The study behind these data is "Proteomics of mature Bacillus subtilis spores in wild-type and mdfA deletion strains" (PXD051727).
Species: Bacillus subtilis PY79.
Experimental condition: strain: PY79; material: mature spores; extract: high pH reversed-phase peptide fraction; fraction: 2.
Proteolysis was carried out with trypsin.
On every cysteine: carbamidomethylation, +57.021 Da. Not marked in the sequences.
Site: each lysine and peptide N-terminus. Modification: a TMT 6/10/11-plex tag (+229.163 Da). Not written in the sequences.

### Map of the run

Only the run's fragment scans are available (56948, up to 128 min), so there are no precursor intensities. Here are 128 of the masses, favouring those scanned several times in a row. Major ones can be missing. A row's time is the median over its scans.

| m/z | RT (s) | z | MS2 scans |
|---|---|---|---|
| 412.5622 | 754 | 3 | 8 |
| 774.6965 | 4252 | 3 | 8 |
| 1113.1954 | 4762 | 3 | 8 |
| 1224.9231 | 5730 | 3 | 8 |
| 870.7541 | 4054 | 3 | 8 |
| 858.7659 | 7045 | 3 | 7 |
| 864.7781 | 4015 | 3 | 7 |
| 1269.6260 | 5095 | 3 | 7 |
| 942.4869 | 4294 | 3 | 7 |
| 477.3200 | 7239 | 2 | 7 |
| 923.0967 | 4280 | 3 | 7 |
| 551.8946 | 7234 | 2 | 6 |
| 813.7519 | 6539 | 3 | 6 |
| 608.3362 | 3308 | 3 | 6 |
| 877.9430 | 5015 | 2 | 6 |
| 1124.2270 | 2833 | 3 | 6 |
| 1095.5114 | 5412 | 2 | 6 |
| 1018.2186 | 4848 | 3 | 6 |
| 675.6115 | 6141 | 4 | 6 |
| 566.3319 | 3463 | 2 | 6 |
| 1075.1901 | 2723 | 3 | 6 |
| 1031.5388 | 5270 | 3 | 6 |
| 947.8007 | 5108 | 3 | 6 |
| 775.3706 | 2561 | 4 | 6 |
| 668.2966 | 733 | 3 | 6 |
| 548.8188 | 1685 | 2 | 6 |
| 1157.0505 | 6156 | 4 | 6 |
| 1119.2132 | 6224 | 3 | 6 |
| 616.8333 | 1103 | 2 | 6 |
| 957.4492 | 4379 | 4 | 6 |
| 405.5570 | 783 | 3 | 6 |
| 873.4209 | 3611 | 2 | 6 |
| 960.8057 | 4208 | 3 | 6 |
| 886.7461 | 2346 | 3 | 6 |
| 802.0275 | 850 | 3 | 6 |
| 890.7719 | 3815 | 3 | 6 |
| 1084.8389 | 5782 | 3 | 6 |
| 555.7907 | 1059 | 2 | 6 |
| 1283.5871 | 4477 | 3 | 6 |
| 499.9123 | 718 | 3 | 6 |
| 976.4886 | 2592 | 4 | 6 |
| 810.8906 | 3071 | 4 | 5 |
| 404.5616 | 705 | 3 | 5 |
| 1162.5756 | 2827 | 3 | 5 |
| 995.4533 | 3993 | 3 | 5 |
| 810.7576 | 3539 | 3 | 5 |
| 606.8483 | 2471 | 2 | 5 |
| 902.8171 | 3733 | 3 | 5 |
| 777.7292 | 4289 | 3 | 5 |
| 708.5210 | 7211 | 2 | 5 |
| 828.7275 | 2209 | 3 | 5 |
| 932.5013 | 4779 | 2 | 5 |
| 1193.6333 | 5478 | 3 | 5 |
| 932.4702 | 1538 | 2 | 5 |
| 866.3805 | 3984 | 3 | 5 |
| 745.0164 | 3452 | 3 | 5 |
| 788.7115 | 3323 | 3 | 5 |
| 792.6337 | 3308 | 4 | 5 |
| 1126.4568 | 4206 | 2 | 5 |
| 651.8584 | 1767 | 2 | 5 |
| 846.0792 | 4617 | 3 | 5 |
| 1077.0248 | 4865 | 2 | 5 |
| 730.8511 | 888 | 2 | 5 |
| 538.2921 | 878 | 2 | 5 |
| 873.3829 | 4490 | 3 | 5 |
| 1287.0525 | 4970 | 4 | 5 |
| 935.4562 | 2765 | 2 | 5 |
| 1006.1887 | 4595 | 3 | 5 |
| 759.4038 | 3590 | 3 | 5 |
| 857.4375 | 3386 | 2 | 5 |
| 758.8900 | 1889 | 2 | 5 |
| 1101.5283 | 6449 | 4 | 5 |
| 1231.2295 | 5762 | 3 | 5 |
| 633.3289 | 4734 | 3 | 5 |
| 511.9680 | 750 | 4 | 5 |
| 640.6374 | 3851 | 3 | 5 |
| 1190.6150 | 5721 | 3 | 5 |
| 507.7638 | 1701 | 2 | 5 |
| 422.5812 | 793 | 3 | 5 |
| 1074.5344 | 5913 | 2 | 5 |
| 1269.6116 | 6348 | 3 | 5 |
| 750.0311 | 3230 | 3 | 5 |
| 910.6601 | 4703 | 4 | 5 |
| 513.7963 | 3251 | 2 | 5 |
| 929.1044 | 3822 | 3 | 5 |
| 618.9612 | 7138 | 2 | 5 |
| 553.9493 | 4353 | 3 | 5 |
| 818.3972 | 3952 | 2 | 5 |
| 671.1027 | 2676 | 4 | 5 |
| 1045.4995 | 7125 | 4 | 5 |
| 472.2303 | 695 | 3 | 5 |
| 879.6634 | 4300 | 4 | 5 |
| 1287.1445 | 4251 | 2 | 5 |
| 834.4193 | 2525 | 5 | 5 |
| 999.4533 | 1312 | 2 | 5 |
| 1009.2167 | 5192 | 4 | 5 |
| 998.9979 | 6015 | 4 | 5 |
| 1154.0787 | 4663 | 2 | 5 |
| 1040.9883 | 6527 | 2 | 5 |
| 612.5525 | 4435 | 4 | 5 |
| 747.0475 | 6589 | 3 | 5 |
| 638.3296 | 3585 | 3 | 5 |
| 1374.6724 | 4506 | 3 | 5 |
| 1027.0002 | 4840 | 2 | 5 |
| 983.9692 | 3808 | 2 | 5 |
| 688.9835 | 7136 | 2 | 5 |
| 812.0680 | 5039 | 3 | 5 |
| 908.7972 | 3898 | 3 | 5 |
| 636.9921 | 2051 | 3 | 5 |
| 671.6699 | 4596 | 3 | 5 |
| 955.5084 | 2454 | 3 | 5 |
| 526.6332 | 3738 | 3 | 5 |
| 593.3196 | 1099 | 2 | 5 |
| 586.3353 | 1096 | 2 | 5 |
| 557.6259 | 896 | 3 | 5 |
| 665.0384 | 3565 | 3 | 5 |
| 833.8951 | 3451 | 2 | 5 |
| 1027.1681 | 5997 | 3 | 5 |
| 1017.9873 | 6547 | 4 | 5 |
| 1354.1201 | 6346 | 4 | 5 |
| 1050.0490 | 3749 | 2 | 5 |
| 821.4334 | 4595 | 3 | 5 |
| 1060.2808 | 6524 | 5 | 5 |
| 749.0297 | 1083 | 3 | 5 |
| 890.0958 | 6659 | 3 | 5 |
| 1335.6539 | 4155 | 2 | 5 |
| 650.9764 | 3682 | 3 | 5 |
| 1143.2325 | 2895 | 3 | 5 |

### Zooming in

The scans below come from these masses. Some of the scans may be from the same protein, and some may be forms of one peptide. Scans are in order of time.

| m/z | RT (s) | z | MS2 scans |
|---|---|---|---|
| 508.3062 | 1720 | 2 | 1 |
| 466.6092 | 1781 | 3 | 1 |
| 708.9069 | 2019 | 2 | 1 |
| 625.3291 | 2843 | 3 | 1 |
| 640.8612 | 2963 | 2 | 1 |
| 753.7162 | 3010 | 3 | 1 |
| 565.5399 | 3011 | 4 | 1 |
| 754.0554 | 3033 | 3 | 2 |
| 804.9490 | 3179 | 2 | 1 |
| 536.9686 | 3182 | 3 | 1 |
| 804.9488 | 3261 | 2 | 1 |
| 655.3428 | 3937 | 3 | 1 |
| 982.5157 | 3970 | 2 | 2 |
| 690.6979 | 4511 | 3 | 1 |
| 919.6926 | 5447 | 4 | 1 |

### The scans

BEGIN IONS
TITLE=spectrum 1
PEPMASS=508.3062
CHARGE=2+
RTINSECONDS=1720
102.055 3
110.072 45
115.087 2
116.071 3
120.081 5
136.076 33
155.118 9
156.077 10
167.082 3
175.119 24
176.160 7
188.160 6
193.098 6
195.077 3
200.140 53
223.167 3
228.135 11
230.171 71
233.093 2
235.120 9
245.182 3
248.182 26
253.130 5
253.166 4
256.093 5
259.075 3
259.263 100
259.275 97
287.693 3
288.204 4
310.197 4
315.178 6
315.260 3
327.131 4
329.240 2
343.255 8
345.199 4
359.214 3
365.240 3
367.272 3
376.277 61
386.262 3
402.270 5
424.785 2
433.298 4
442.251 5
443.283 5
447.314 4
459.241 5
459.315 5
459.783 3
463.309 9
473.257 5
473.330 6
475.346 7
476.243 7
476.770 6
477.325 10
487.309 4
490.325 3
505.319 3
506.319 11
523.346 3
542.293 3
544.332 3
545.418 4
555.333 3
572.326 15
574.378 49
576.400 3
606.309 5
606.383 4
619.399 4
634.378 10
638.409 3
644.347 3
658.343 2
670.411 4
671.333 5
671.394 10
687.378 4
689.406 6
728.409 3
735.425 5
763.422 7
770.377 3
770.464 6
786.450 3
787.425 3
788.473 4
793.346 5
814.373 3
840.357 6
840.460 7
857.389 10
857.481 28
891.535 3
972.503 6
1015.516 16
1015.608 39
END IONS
Fragment ions:
* 175.119 = y1+
* 687.378 = y6+
* 329.240 = b1+
* 443.283 = b2+
* 572.326 = b3+
* 671.394 = b4+
* 770.464 = b5+
* 544.332 = a3+
* 1015.608 = precursor+
* 102.055 = E immonium
* 230.171 = cleaved tag
Call: VNEVVAR
Estimated confidence: fairly confident
From: ATP-dependent protease PrkA (prkA, P39134)

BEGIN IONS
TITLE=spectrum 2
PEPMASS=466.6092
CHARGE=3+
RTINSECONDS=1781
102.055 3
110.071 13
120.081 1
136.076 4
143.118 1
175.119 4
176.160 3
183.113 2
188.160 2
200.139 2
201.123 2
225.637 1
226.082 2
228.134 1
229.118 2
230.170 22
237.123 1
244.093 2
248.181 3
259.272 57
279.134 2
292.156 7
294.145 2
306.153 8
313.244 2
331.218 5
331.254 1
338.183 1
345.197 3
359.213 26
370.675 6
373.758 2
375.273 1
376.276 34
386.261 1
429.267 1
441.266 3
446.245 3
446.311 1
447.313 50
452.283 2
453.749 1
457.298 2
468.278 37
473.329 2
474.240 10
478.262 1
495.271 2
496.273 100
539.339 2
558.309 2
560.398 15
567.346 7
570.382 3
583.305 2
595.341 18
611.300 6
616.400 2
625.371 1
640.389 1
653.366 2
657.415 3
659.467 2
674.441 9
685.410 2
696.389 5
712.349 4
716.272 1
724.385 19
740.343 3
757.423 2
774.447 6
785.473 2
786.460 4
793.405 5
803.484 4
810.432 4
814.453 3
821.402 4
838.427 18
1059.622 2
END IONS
Fragment ions:
* 376.276 = y1+
* 447.313 = y2+
* 560.398 = y3+
* 674.441 = y4+
* 803.484 = y5+
* 359.213 = b1+
* 496.273 = b2+
* 595.341 = b3+
* 724.385 = b4+
* 838.427 = b5+
* 657.415 = y4-NH3+
* 785.473 = y5-H2O+
* 786.460 = y5-NH3+
* 478.262 = b2-H2O+
* 821.402 = b5-NH3+
* 331.218 = a1+
* 468.278 = a2+
* 567.346 = a3+
* 696.389 = a4+
* 810.432 = a5+
* 200.139 = int NL-CO
* 201.123 = int VE-CO
* 226.082 = int EN-H2O
* 228.134 = int NL
* 229.118 = int VE
* 244.093 = int EN
* 102.055 = E immonium
* 110.071 = H immonium
* 230.170 = cleaved tag
Call: EHVENLAK
Estimated confidence: confident
From: Aconitate hydratase A (citB, P09339)

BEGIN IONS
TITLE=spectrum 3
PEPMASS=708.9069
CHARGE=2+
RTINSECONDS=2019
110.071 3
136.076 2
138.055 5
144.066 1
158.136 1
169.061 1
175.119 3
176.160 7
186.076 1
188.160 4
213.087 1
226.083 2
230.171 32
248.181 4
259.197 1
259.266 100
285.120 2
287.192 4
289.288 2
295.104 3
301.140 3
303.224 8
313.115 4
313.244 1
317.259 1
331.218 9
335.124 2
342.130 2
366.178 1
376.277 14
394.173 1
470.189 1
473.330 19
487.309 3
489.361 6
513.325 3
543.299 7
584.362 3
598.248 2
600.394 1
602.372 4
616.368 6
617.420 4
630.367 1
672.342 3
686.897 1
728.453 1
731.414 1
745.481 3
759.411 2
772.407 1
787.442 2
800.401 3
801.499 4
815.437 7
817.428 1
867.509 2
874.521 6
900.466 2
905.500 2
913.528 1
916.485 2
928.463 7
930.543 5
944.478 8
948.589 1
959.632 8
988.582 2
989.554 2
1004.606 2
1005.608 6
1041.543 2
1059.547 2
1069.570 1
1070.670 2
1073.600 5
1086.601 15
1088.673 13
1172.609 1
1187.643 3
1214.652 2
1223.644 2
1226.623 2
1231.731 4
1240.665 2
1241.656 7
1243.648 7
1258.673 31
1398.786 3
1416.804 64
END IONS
Fragment ions:
* 376.277 = y1+
* 489.361 = y2+
* 617.420 = y3+
* 745.481 = y4+
* 874.521 = y5+
* 989.554 = y6+
* 1086.601 = y7+
* 331.218 = b1+
* 543.299 = b3+
* 672.342 = b4+
* 800.401 = b5+
* 928.463 = b6+
* 1041.543 = b7+
* 600.394 = y3-NH3+
* 728.453 = y4-NH3+
* 1069.570 = y7-NH3+
* 303.224 = a1+
* 772.407 = a5+
* 900.466 = a6+
* 230.171 = cleaved tag
Call: TPDEQQLK
Estimated confidence: confident
From: ATP-dependent protease PrkA (prkA, P39134)

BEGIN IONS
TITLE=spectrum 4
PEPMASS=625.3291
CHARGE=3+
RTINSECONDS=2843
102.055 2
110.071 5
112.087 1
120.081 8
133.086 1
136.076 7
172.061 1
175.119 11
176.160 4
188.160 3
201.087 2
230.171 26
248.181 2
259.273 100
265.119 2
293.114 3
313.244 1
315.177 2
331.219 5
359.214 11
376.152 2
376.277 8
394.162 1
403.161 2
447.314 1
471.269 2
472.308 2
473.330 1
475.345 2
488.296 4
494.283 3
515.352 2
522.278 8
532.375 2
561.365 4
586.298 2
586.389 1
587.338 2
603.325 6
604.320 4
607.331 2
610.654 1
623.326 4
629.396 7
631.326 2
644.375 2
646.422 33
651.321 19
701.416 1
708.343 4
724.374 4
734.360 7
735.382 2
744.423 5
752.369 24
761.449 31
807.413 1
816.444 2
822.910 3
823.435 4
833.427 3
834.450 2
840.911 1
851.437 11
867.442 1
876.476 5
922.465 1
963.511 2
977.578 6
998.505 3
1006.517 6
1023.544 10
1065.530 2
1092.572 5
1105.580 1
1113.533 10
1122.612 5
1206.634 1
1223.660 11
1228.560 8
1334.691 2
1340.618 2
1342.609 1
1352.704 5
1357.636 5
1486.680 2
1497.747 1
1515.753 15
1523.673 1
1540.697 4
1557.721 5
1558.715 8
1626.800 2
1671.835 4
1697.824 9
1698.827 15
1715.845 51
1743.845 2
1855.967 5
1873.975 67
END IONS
Fragment ions:
* 175.119 = y1+
* 532.375 = y2+
* 646.422 = y3+
* 761.449 = y4+
* 876.476 = y5+
* 1023.544 = y6+
* 1122.612 = y7+
* 1223.660 = y8+
* 1352.704 = y9+
* 359.214 = b1+
* 522.278 = b2+
* 651.321 = b3+
* 752.369 = b4+
* 851.437 = b5+
* 998.505 = b6+
* 1113.533 = b7+
* 1228.560 = b8+
* 1342.609 = b9+
* 515.352 = y2-NH3+
* 629.396 = y3-NH3+
* 744.423 = y4-NH3+
* 1006.517 = y6-NH3+
* 1105.580 = y7-NH3+
* 1206.634 = y8-NH3+
* 603.325 = y8-H2O++
* 1334.691 = y9-H2O+
* 1497.747 = y10-H2O+
* 734.360 = b4-H2O+
* 833.427 = b5-H2O+
* 331.219 = a1+
* 494.283 = a2+
* 623.326 = a3+
* 724.374 = a4+
* 1873.975 = precursor+
* 265.119 = int YE-CO
* 293.114 = int YE
* 376.152 = int YET-H2O
* 394.162 = int YET
* 472.308 = int NK
* 587.338 = int DNK
* 102.055 = E immonium
* 112.087 = R-NH3 immonium
* 120.081 = F immonium
* 136.076 = Y immonium
* 230.171 = cleaved tag
Call: EYETVFDDNKR
Estimated confidence: confident
From: Aconitate hydratase A (citB, P09339)

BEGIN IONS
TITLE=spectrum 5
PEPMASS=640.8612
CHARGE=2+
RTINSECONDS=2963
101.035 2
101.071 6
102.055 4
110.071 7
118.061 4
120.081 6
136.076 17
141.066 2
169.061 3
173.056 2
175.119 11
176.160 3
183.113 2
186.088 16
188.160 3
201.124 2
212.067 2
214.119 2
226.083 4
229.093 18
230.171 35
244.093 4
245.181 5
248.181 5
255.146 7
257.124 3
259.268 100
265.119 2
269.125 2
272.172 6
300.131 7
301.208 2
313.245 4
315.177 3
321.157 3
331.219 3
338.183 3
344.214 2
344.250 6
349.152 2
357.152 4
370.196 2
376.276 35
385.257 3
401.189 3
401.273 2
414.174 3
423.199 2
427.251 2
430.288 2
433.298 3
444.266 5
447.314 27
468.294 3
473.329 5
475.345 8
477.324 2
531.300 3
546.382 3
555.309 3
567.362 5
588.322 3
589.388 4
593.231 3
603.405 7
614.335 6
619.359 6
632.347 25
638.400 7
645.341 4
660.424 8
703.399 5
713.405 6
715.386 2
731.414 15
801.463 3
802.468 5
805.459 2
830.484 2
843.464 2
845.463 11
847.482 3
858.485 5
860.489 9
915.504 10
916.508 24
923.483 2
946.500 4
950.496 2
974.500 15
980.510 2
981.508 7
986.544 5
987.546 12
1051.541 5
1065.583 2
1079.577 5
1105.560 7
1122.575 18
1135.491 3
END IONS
Fragment ions:
* 175.119 = y1+
* 950.496 = y8+
* 331.219 = b1+
* 430.288 = b2+
* 830.484 = b6+
* 632.347 = precursor-NH3++
* 102.055 = E immonium
* 120.081 = F immonium
* 230.171 = cleaved tag
Call: TVIAESFER
Estimated confidence: leaning
From: Aconitate hydratase A (citB, P09339), if the peptide is right

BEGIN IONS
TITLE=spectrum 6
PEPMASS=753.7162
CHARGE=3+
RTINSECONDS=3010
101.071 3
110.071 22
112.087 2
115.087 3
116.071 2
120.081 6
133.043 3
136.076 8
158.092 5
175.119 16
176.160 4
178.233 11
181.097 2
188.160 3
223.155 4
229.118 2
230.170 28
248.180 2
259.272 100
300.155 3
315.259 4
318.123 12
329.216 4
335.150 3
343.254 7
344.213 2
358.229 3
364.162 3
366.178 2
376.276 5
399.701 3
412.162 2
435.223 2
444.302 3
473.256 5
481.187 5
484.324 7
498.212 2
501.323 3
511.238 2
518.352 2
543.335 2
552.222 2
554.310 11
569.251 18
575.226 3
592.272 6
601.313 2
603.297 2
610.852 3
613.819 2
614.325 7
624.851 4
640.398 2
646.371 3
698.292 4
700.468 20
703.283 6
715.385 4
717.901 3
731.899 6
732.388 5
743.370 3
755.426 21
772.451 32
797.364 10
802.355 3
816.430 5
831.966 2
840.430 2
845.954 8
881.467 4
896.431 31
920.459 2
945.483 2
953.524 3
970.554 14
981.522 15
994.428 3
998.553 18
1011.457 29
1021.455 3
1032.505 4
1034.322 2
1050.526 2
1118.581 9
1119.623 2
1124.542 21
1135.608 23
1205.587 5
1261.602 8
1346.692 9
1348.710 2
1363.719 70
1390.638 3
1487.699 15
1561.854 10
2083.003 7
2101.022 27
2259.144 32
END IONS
Fragment ions:
* 175.119 = y1+
* 335.150 = y2+
* 498.212 = y3+
* 569.251 = y4+
* 698.292 = y5+
* 797.364 = y6+
* 896.431 = y7+
* 1011.457 = y8+
* 1124.542 = y9+
* 1261.602 = y10+
* 1390.638 = y11+
* 1487.699 = y12+
* 343.254 = b1+
* 444.302 = b2+
* 501.323 = b3+
* 329.216 = b4++
* 772.451 = b5+
* 998.553 = b7+
* 1135.608 = b8+
* 624.851 = b9++
* 1363.719 = b10+
* 731.899 = b11++
* 1561.854 = b12+
* 845.954 = b13++
* 881.467 = b14++
* 158.092 = y1-NH3+
* 318.123 = y2-NH3+
* 481.187 = y3-NH3+
* 552.222 = y4-NH3+
* 994.428 = y8-NH3+
* 640.398 = b4-NH3+
* 755.426 = b5-NH3+
* 981.522 = b7-NH3+
* 1118.581 = b8-NH3+
* 1346.692 = b10-NH3+
* 315.259 = a1+
* 970.554 = a7+
* 2259.144 = precursor+
* 229.118 = int ID
* 300.155 = int VEA
* 364.162 = int PEH
* 366.178 = int HID
* 592.272 = int PEHID
* 110.071 = H immonium
* 112.087 = R-NH3 immonium
* 133.043 = C(cam) immonium
* 136.076 = Y immonium
* 230.170 = cleaved tag
Call: LTGRDPEHIDVVEAYCR
Estimated confidence: confident
From: Aconitate hydratase A (citB, P09339)

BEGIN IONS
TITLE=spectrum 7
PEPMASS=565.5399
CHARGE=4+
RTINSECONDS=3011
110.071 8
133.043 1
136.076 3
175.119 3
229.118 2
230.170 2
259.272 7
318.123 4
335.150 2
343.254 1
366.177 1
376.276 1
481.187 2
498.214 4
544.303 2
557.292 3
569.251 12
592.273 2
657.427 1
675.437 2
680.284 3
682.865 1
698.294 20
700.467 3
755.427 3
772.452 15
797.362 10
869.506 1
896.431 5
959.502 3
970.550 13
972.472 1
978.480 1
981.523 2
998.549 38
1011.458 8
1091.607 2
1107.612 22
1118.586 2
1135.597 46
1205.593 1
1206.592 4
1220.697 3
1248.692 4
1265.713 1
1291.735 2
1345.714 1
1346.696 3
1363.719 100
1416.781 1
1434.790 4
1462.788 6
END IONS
The same neutral mass as scan 6, at another charge and at about the same time. Recurring here: scan 6's y1+, y2+, y3+, y4+, y5+, y6+, y7+ and y8+.
Fragment ions:
* 175.119 = y1+
* 335.150 = y2+
* 498.214 = y3+
* 569.251 = y4+
* 698.294 = y5+
* 797.362 = y6+
* 896.431 = y7+
* 1011.458 = y8+
* 343.254 = b1+
* 657.427 = b4+
* 772.452 = b5+
* 869.506 = b6+
* 998.549 = b7+
* 1135.597 = b8+
* 1248.692 = b9+
* 1363.719 = b10+
* 1462.788 = b11+
* 318.123 = y2-NH3+
* 481.187 = y3-NH3+
* 680.284 = y5-H2O+
* 755.427 = b5-NH3+
* 981.523 = b7-NH3+
* 1118.586 = b8-NH3+
* 1345.714 = b10-H2O+
* 1346.696 = b10-NH3+
* 970.550 = a7+
* 1107.612 = a8+
* 1220.697 = a9+
* 1434.790 = a11+
* 229.118 = int ID
* 366.177 = int HID
* 592.273 = int PEHID
* 110.071 = H immonium
* 133.043 = C(cam) immonium
* 136.076 = Y immonium
* 230.170 = cleaved tag
Call: LTGRDPEHIDVVEAYCR
Estimated confidence: confident
From: Aconitate hydratase A (citB, P09339)

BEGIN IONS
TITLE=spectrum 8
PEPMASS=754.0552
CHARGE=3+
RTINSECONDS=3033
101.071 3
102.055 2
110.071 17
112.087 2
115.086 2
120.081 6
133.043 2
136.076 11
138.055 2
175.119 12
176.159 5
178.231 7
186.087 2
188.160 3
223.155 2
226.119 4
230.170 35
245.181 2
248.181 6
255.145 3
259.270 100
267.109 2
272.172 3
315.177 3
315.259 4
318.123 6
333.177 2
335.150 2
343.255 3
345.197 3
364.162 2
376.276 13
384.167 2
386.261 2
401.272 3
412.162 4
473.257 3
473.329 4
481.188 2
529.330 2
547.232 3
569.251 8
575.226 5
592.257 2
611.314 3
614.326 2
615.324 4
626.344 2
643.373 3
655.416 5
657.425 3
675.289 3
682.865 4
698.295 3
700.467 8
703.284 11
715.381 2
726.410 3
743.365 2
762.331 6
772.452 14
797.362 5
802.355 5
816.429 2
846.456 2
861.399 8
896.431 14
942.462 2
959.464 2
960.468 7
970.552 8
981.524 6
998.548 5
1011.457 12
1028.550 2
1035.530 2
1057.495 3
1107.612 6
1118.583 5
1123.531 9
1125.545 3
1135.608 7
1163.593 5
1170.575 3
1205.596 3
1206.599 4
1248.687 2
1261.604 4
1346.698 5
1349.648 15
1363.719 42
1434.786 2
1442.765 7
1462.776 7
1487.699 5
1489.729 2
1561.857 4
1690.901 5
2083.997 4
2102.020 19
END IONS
Fragment ions:
* 175.119 = y1+
* 335.150 = y2+
* 569.251 = y4+
* 698.295 = y5+
* 797.362 = y6+
* 896.431 = y7+
* 1011.457 = y8+
* 1261.604 = y10+
* 1487.699 = y12+
* 343.255 = b1+
* 657.425 = b4+
* 772.452 = b5+
* 998.548 = b7+
* 1135.608 = b8+
* 1248.687 = b9+
* 1363.719 = b10+
* 1462.776 = b11+
* 1561.857 = b12+
* 1690.901 = b13+
* 318.123 = y2-NH3+
* 481.188 = y3-NH3+
* 981.524 = b7-NH3+
* 1118.583 = b8-NH3+
* 1346.698 = b10-NH3+
* 315.259 = a1+
* 473.329 = a3+
* 970.552 = a7+
* 1107.612 = a8+
* 1434.786 = a11+
* 315.177 = int TGR
* 364.162 = int PEH
* 102.055 = E immonium
* 110.071 = H immonium
* 112.087 = R-NH3 immonium
* 133.043 = C(cam) immonium
* 136.076 = Y immonium
* 230.170 = cleaved tag
Call: LTGRDPEHIDVVEAYCR picked at isotope +1
Estimated confidence: confident
From: Aconitate hydratase A (citB, P09339)

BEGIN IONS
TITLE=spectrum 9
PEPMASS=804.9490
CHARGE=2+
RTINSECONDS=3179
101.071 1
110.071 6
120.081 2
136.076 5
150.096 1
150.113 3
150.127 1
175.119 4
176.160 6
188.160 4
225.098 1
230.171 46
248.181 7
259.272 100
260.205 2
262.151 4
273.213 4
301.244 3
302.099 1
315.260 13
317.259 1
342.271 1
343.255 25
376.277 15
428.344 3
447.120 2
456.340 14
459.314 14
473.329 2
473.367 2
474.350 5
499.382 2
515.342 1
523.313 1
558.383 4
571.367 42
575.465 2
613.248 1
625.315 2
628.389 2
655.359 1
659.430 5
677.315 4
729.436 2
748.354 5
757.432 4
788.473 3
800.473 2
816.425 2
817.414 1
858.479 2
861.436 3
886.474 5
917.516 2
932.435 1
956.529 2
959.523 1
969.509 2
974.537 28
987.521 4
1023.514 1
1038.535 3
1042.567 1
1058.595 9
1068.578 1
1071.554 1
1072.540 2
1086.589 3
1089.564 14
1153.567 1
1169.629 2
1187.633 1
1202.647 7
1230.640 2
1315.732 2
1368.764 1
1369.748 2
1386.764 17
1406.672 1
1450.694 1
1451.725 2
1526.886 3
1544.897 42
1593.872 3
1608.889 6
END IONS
Fragment ions:
* 376.277 = y1+
* 523.313 = y2+
* 1038.535 = y7+
* 1153.567 = y8+
* 343.255 = b1+
* 456.340 = b2+
* 571.367 = b3+
* 628.389 = b4+
* 757.432 = b5+
* 886.474 = b6+
* 987.521 = b7+
* 1086.589 = b8+
* 459.314 = y2-CH4SO+
* 558.383 = y3-CH4SO+
* 659.430 = y4-CH4SO+
* 788.473 = y5-CH4SO+
* 917.516 = y6-CH4SO+
* 974.537 = y7-CH4SO+
* 1089.564 = y8-CH4SO+
* 1202.647 = y9-CH4SO+
* 625.315 = y9-NH3++
* 969.509 = b7-H2O+
* 1068.578 = b8-H2O+
* 1169.629 = b9-CH4SO+
* 315.260 = a1+
* 428.344 = a2+
* 729.436 = a5+
* 858.479 = a6+
* 959.523 = a7+
* 1058.595 = a8+
* 1608.889 = precursor+
* 302.099 = int N[Deamidated]GE
* 230.171 = cleaved tag
Call: LLN[Deamidated]GEETVM[Oxidation]K
Estimated confidence: confident
From: Aconitate hydratase A (citB, P09339)

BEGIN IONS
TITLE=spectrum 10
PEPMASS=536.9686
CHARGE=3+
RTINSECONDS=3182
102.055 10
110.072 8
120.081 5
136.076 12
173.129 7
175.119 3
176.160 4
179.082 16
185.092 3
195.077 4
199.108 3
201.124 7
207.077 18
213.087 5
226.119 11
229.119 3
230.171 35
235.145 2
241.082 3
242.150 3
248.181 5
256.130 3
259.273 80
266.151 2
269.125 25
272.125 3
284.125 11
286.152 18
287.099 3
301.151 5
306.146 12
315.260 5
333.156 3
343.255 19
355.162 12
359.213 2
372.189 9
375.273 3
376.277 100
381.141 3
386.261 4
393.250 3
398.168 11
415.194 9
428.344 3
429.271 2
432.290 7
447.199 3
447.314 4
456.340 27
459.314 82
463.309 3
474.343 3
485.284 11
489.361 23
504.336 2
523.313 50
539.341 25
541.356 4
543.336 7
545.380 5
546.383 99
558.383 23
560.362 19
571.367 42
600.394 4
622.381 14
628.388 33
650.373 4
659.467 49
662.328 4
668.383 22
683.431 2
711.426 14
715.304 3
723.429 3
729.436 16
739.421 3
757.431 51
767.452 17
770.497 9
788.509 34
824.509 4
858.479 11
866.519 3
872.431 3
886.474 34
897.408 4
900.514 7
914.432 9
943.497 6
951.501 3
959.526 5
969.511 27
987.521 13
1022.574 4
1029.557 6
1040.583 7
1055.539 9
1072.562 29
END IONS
The same neutral mass as scan 9, at another charge and at about the same time. The peaks in common include that scan's b2+, b3+, b4+, b5+, b6+, b7+, y1+ and y2+.
Fragment ions:
* 376.277 = y1+
* 523.313 = y2+
* 622.381 = y3+
* 723.429 = y4+
* 343.255 = b1+
* 456.340 = b2+
* 571.367 = b3+
* 628.388 = b4+
* 757.431 = b5+
* 886.474 = b6+
* 987.521 = b7+
* 459.314 = y2-CH4SO+
* 558.383 = y3-CH4SO+
* 739.421 = b5-H2O+
* 969.511 = b7-H2O+
* 315.260 = a1+
* 428.344 = a2+
* 600.394 = a4+
* 729.436 = a5+
* 858.479 = a6+
* 959.526 = a7+
* 102.055 = E immonium
* 230.171 = cleaved tag
Call: LLN[Deamidated]GEETVM[Oxidation]K
Estimated confidence: confident
From: Aconitate hydratase A (citB, P09339)

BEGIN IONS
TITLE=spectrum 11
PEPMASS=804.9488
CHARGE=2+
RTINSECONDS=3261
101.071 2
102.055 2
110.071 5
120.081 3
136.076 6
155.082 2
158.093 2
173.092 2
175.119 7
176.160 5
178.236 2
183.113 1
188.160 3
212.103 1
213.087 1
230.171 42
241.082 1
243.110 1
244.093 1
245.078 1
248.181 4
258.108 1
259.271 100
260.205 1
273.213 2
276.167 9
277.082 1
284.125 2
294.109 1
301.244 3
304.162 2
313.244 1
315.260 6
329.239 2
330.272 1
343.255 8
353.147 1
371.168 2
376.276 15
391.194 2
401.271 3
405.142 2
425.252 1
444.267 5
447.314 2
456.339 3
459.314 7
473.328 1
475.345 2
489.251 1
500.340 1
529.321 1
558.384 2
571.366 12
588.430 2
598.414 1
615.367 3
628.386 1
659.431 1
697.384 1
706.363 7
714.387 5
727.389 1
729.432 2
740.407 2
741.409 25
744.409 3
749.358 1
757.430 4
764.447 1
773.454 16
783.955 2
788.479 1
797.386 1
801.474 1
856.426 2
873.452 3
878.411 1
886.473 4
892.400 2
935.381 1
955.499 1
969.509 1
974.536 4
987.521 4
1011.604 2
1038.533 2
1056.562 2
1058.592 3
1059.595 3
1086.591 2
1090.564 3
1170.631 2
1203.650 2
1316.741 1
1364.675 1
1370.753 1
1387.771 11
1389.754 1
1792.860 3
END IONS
Same precursor as scan 9. Shared peaks include that scan's b3+, b4+, b5+, b6+, b7+, b8+, y1+ and y7+.
Fragment ions:
* 376.276 = y1+
* 1038.533 = y7+
* 343.255 = b1+
* 456.339 = b2+
* 571.366 = b3+
* 628.386 = b4+
* 757.430 = b5+
* 886.473 = b6+
* 987.521 = b7+
* 1086.591 = b8+
* 459.314 = y2-CH4SO+
* 558.384 = y3-CH4SO+
* 659.431 = y4-CH4SO+
* 974.536 = y7-CH4SO+
* 740.407 = b5-NH3+
* 969.509 = b7-H2O+
* 315.260 = a1+
* 729.432 = a5+
* 1058.592 = a8+
* 102.055 = E immonium
* 230.171 = cleaved tag
* 1059.595 = a8+ iso1
Call: LLN[Deamidated]GEETVM[Oxidation]K
Estimated confidence: fairly confident
From: Aconitate hydratase A (citB, P09339)

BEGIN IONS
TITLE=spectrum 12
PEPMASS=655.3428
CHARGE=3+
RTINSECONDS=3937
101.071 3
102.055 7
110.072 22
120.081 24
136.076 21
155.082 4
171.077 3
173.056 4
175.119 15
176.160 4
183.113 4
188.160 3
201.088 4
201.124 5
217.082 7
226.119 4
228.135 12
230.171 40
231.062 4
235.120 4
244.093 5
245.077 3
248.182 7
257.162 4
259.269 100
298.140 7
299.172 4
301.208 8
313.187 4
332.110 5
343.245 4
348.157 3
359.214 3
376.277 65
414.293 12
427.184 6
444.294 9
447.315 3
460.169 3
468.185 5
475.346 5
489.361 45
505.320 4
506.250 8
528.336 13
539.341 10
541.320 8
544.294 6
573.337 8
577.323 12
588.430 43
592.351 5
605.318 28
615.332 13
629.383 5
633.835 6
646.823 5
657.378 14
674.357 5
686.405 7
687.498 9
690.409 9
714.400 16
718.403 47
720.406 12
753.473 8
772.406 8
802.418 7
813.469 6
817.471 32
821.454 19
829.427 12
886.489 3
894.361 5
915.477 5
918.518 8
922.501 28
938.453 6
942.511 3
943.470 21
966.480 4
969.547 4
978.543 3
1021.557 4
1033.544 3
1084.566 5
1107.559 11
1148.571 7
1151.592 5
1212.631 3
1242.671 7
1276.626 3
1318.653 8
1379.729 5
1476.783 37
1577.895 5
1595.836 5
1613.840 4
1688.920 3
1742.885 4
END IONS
Fragment ions:
* 175.119 = y1+
* 444.294 = y4+
* 573.337 = y5+
* 720.406 = y6+
* 821.454 = y7+
* 922.501 = y8+
* 301.208 = b1+
* 414.293 = b2+
* 528.336 = b3+
* 657.378 = b4+
* 772.406 = b5+
* 829.427 = b6+
* 943.470 = b7+
* 257.162 = y2-NH3+
* 629.383 = a4+
* 915.477 = a7+
* 102.055 = E immonium
* 120.081 = F immonium
* 230.171 = cleaved tag
Call: AINEDGNVTTFEAVVR
Estimated confidence: fairly confident
From: Aconitate hydratase A (citB, P09339)
Further peaks fit a co-eluting peptide: EM[Oxidation]VIVTDDQVVIK, charge 3, m/z 655.04; its peaks: y1+ 376.277, y2+ 489.361, b2+ 506.250, y3+ 588.430, b3+ 605.318, y4+ 687.498, b4+ 718.403, b5+ 817.471, b6+ 918.518, b7+ 1033.544, b8+ 1148.571, b9+ 1276.626

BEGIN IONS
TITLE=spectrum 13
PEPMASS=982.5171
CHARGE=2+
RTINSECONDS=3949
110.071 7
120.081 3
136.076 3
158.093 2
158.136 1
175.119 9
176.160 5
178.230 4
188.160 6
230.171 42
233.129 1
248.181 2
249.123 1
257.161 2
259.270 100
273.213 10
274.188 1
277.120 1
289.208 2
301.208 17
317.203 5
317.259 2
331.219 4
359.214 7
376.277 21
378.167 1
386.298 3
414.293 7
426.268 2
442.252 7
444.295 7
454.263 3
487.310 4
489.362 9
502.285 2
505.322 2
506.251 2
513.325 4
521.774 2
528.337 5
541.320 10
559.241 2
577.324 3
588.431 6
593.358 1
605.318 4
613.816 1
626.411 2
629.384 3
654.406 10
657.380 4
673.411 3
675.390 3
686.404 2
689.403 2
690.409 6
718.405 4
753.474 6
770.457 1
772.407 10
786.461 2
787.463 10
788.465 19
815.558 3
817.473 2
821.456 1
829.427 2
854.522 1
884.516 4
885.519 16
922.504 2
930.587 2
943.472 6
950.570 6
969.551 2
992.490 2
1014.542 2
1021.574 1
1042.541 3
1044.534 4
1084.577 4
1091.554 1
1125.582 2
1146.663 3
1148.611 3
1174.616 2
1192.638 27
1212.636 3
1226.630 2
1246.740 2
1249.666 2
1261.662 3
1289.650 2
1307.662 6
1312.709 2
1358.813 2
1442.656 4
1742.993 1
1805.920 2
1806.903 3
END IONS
The same neutral mass as scan 12, in a different charge state and at about the same time. Shared peaks include scan 12's b4+, b5+, b6+, b7+, y1+, y4+, y7+ and y8+.
Fragment ions:
* 175.119 = y1+
* 274.188 = y2+
* 444.295 = y4+
* 821.456 = y7+
* 922.504 = y8+
* 1021.574 = y9+
* 1192.638 = y11+
* 1307.662 = y12+
* 301.208 = b1+
* 414.293 = b2+
* 528.337 = b3+
* 657.380 = b4+
* 772.407 = b5+
* 829.427 = b6+
* 943.472 = b7+
* 1042.541 = b8+
* 158.093 = y1-NH3+
* 257.161 = y2-NH3+
* 502.285 = y9-H2O++
* 1174.616 = y11-H2O+
* 1289.650 = y12-H2O+
* 1125.582 = b9-H2O+
* 1226.630 = b10-H2O+
* 273.213 = a1+
* 386.298 = a2+
* 629.384 = a4+
* 1014.542 = a8+
* 378.167 = int TFE
* 120.081 = F immonium
* 230.171 = cleaved tag
Call: AINEDGNVTTFEAVVR
Estimated confidence: confident
From: Aconitate hydratase A (citB, P09339)
Further peaks fit a co-eluting peptide: EM[Oxidation]VIVTDDQVVIK, charge 2, m/z 982.06; its peaks: y1+ 376.277, y2+ 489.362, b2+ 506.251, y3+ 588.431, b3+ 605.318, b4+ 718.405, y5+ 815.558, b5+ 817.473, y6+ 930.587, y8+ 1146.663, y10+ 1358.813

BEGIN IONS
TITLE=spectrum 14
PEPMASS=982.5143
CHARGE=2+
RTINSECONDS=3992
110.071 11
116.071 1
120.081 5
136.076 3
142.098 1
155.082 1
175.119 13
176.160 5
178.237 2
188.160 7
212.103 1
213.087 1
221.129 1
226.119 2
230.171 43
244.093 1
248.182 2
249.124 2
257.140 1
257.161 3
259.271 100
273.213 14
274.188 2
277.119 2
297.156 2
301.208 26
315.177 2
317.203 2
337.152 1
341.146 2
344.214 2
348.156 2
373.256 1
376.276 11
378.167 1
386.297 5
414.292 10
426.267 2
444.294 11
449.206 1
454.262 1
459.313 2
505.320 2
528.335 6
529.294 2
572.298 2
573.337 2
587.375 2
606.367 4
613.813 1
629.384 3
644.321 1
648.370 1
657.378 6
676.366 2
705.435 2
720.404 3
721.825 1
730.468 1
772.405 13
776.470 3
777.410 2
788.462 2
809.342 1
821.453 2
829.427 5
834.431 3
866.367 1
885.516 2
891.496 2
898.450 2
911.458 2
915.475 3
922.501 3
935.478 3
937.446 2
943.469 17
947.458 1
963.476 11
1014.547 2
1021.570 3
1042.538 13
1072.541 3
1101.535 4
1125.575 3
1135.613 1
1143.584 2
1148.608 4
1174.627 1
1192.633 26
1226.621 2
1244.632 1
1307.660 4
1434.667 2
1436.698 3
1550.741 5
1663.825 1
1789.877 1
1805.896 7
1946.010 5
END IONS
The same precursor as scan 13. Shared peaks include that scan's y1+, y2+, y4+, y7+, y8+, y9+, y11+ and y12+.
Fragment ions:
* 175.119 = y1+
* 274.188 = y2+
* 373.256 = y3+
* 444.294 = y4+
* 573.337 = y5+
* 720.404 = y6+
* 821.453 = y7+
* 922.501 = y8+
* 1021.570 = y9+
* 1135.613 = y10+
* 1192.633 = y11+
* 1307.660 = y12+
* 1436.698 = y13+
* 1550.741 = y14+
* 1663.825 = y15+
* 301.208 = b1+
* 414.292 = b2+
* 528.335 = b3+
* 657.378 = b4+
* 772.405 = b5+
* 829.427 = b6+
* 943.469 = b7+
* 1042.538 = b8+
* 1143.584 = b9+
* 1244.632 = b10+
* 257.161 = y2-NH3+
* 1174.627 = y11-H2O+
* 1125.575 = b9-H2O+
* 1226.621 = b10-H2O+
* 273.213 = a1+
* 386.297 = a2+
* 629.384 = a4+
* 915.475 = a7+
* 1014.547 = a8+
* 221.129 = int TF-CO
* 244.093 = int NE
* 249.124 = int TF
* 277.119 = int FE
* 348.156 = int FEA
* 378.167 = int TFE
* 449.206 = int TFEA
* 120.081 = F immonium
* 230.171 = cleaved tag
Call: AINEDGNVTTFEAVVR
Estimated confidence: confident
From: Aconitate hydratase A (citB, P09339)

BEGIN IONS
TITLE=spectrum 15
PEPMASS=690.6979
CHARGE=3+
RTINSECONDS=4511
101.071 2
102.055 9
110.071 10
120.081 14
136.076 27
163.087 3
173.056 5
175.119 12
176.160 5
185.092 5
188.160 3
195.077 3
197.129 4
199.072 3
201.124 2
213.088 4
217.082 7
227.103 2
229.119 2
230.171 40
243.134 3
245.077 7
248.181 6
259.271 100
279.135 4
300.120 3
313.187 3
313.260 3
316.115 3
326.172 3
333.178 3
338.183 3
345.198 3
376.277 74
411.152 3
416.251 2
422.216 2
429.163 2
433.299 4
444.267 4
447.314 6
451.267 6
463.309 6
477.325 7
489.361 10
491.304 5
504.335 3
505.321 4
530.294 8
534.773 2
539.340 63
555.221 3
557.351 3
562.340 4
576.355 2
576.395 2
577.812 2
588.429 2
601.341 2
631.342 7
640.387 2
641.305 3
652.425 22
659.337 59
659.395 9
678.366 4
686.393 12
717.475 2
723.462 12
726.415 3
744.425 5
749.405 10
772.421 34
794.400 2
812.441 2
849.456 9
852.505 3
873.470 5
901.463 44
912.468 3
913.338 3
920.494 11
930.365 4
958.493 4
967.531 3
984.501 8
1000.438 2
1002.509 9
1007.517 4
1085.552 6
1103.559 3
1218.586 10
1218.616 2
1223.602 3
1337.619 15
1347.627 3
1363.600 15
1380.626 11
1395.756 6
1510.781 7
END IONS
Fragment ions:
* 376.277 = y1+
* 539.340 = y2+
* 652.425 = y3+
* 723.462 = y4+
* 852.505 = y5+
* 967.531 = y6+
* 416.251 = b1+
* 530.294 = b2+
* 659.337 = b3+
* 772.421 = b4+
* 901.463 = b5+
* 1002.509 = b6+
* 1103.559 = b7+
* 1218.586 = b8+
* 1347.627 = b9+
* 984.501 = b6-H2O+
* 1085.552 = b7-H2O+
* 631.342 = a3+
* 744.425 = a4+
* 873.470 = a5+
* 199.072 = int TD-H2O
* 217.082 = int TD
* 243.134 = int EI
* 245.077 = int DE
* 316.115 = int DEA
* 102.055 = E immonium
* 136.076 = Y immonium
* 230.171 = cleaved tag
Call: WNEIETTDEALYK
Estimated confidence: confident
From: Aconitate hydratase A (citB, P09339)

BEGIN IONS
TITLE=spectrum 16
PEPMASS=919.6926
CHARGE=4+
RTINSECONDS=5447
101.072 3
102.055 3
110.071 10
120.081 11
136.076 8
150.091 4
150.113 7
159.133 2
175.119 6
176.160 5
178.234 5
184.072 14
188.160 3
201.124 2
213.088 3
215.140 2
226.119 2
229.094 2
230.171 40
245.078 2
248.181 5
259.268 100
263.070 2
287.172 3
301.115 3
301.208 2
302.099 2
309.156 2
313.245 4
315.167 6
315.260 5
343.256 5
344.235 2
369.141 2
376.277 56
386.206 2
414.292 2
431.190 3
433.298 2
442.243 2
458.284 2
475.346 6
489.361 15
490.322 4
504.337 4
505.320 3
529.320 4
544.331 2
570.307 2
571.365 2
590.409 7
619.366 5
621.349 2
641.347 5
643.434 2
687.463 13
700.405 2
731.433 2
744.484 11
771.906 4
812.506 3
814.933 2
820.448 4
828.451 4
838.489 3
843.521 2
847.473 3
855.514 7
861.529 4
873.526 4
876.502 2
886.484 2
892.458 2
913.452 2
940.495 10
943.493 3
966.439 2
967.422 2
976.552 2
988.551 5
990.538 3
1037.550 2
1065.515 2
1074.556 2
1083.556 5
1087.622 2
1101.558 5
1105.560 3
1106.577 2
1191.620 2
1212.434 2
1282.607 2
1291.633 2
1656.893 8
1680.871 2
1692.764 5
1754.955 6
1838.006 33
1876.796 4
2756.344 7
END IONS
Fragment ions: no assignments
Call: unknown

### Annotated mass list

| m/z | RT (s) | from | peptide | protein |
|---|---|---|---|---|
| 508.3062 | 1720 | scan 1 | VNEVVAR | prkA |
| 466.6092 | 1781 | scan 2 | EHVENLAK | citB |
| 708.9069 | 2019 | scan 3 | TPDEQQLK | prkA |
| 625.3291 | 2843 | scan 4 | EYETVFDDNKR | citB |
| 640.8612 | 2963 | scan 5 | TVIAESFER (uncertain) | citB, if the peptide is right |
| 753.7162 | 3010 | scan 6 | LTGRDPEHIDVVEAYCR | citB |
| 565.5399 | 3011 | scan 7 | LTGRDPEHIDVVEAYCR | citB |
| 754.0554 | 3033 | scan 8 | LTGRDPEHIDVVEAYCR picked at isotope +1 | citB |
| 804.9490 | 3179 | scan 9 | LLN[Deamidated]GEETVM[Oxidation]K | citB |
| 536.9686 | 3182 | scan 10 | LLN[Deamidated]GEETVM[Oxidation]K | citB |
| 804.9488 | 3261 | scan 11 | LLN[Deamidated]GEETVM[Oxidation]K | citB |
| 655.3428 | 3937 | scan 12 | AINEDGNVTTFEAVVR | citB |
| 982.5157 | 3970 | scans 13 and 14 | AINEDGNVTTFEAVVR | citB |
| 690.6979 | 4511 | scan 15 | WNEIETTDEALYK | citB |
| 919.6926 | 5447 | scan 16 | unknown | - |

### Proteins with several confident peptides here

- Scans 1 and 3: 2 peptides of ATP-dependent protease PrkA (prkA, P39134). These scans cover residues 591-598 and 600-606 of its 631 residues.
- Scans 2, 4, 6, 7, 8, 9, 10, 11, 12, 13, 14 and 15: 6 peptides of Aconitate hydratase A (citB, P09339). These scans cover residues 68-75, 336-352, 429-438, 625-648 and 867-882 of its 909 residues. Scan 5 may belong here too.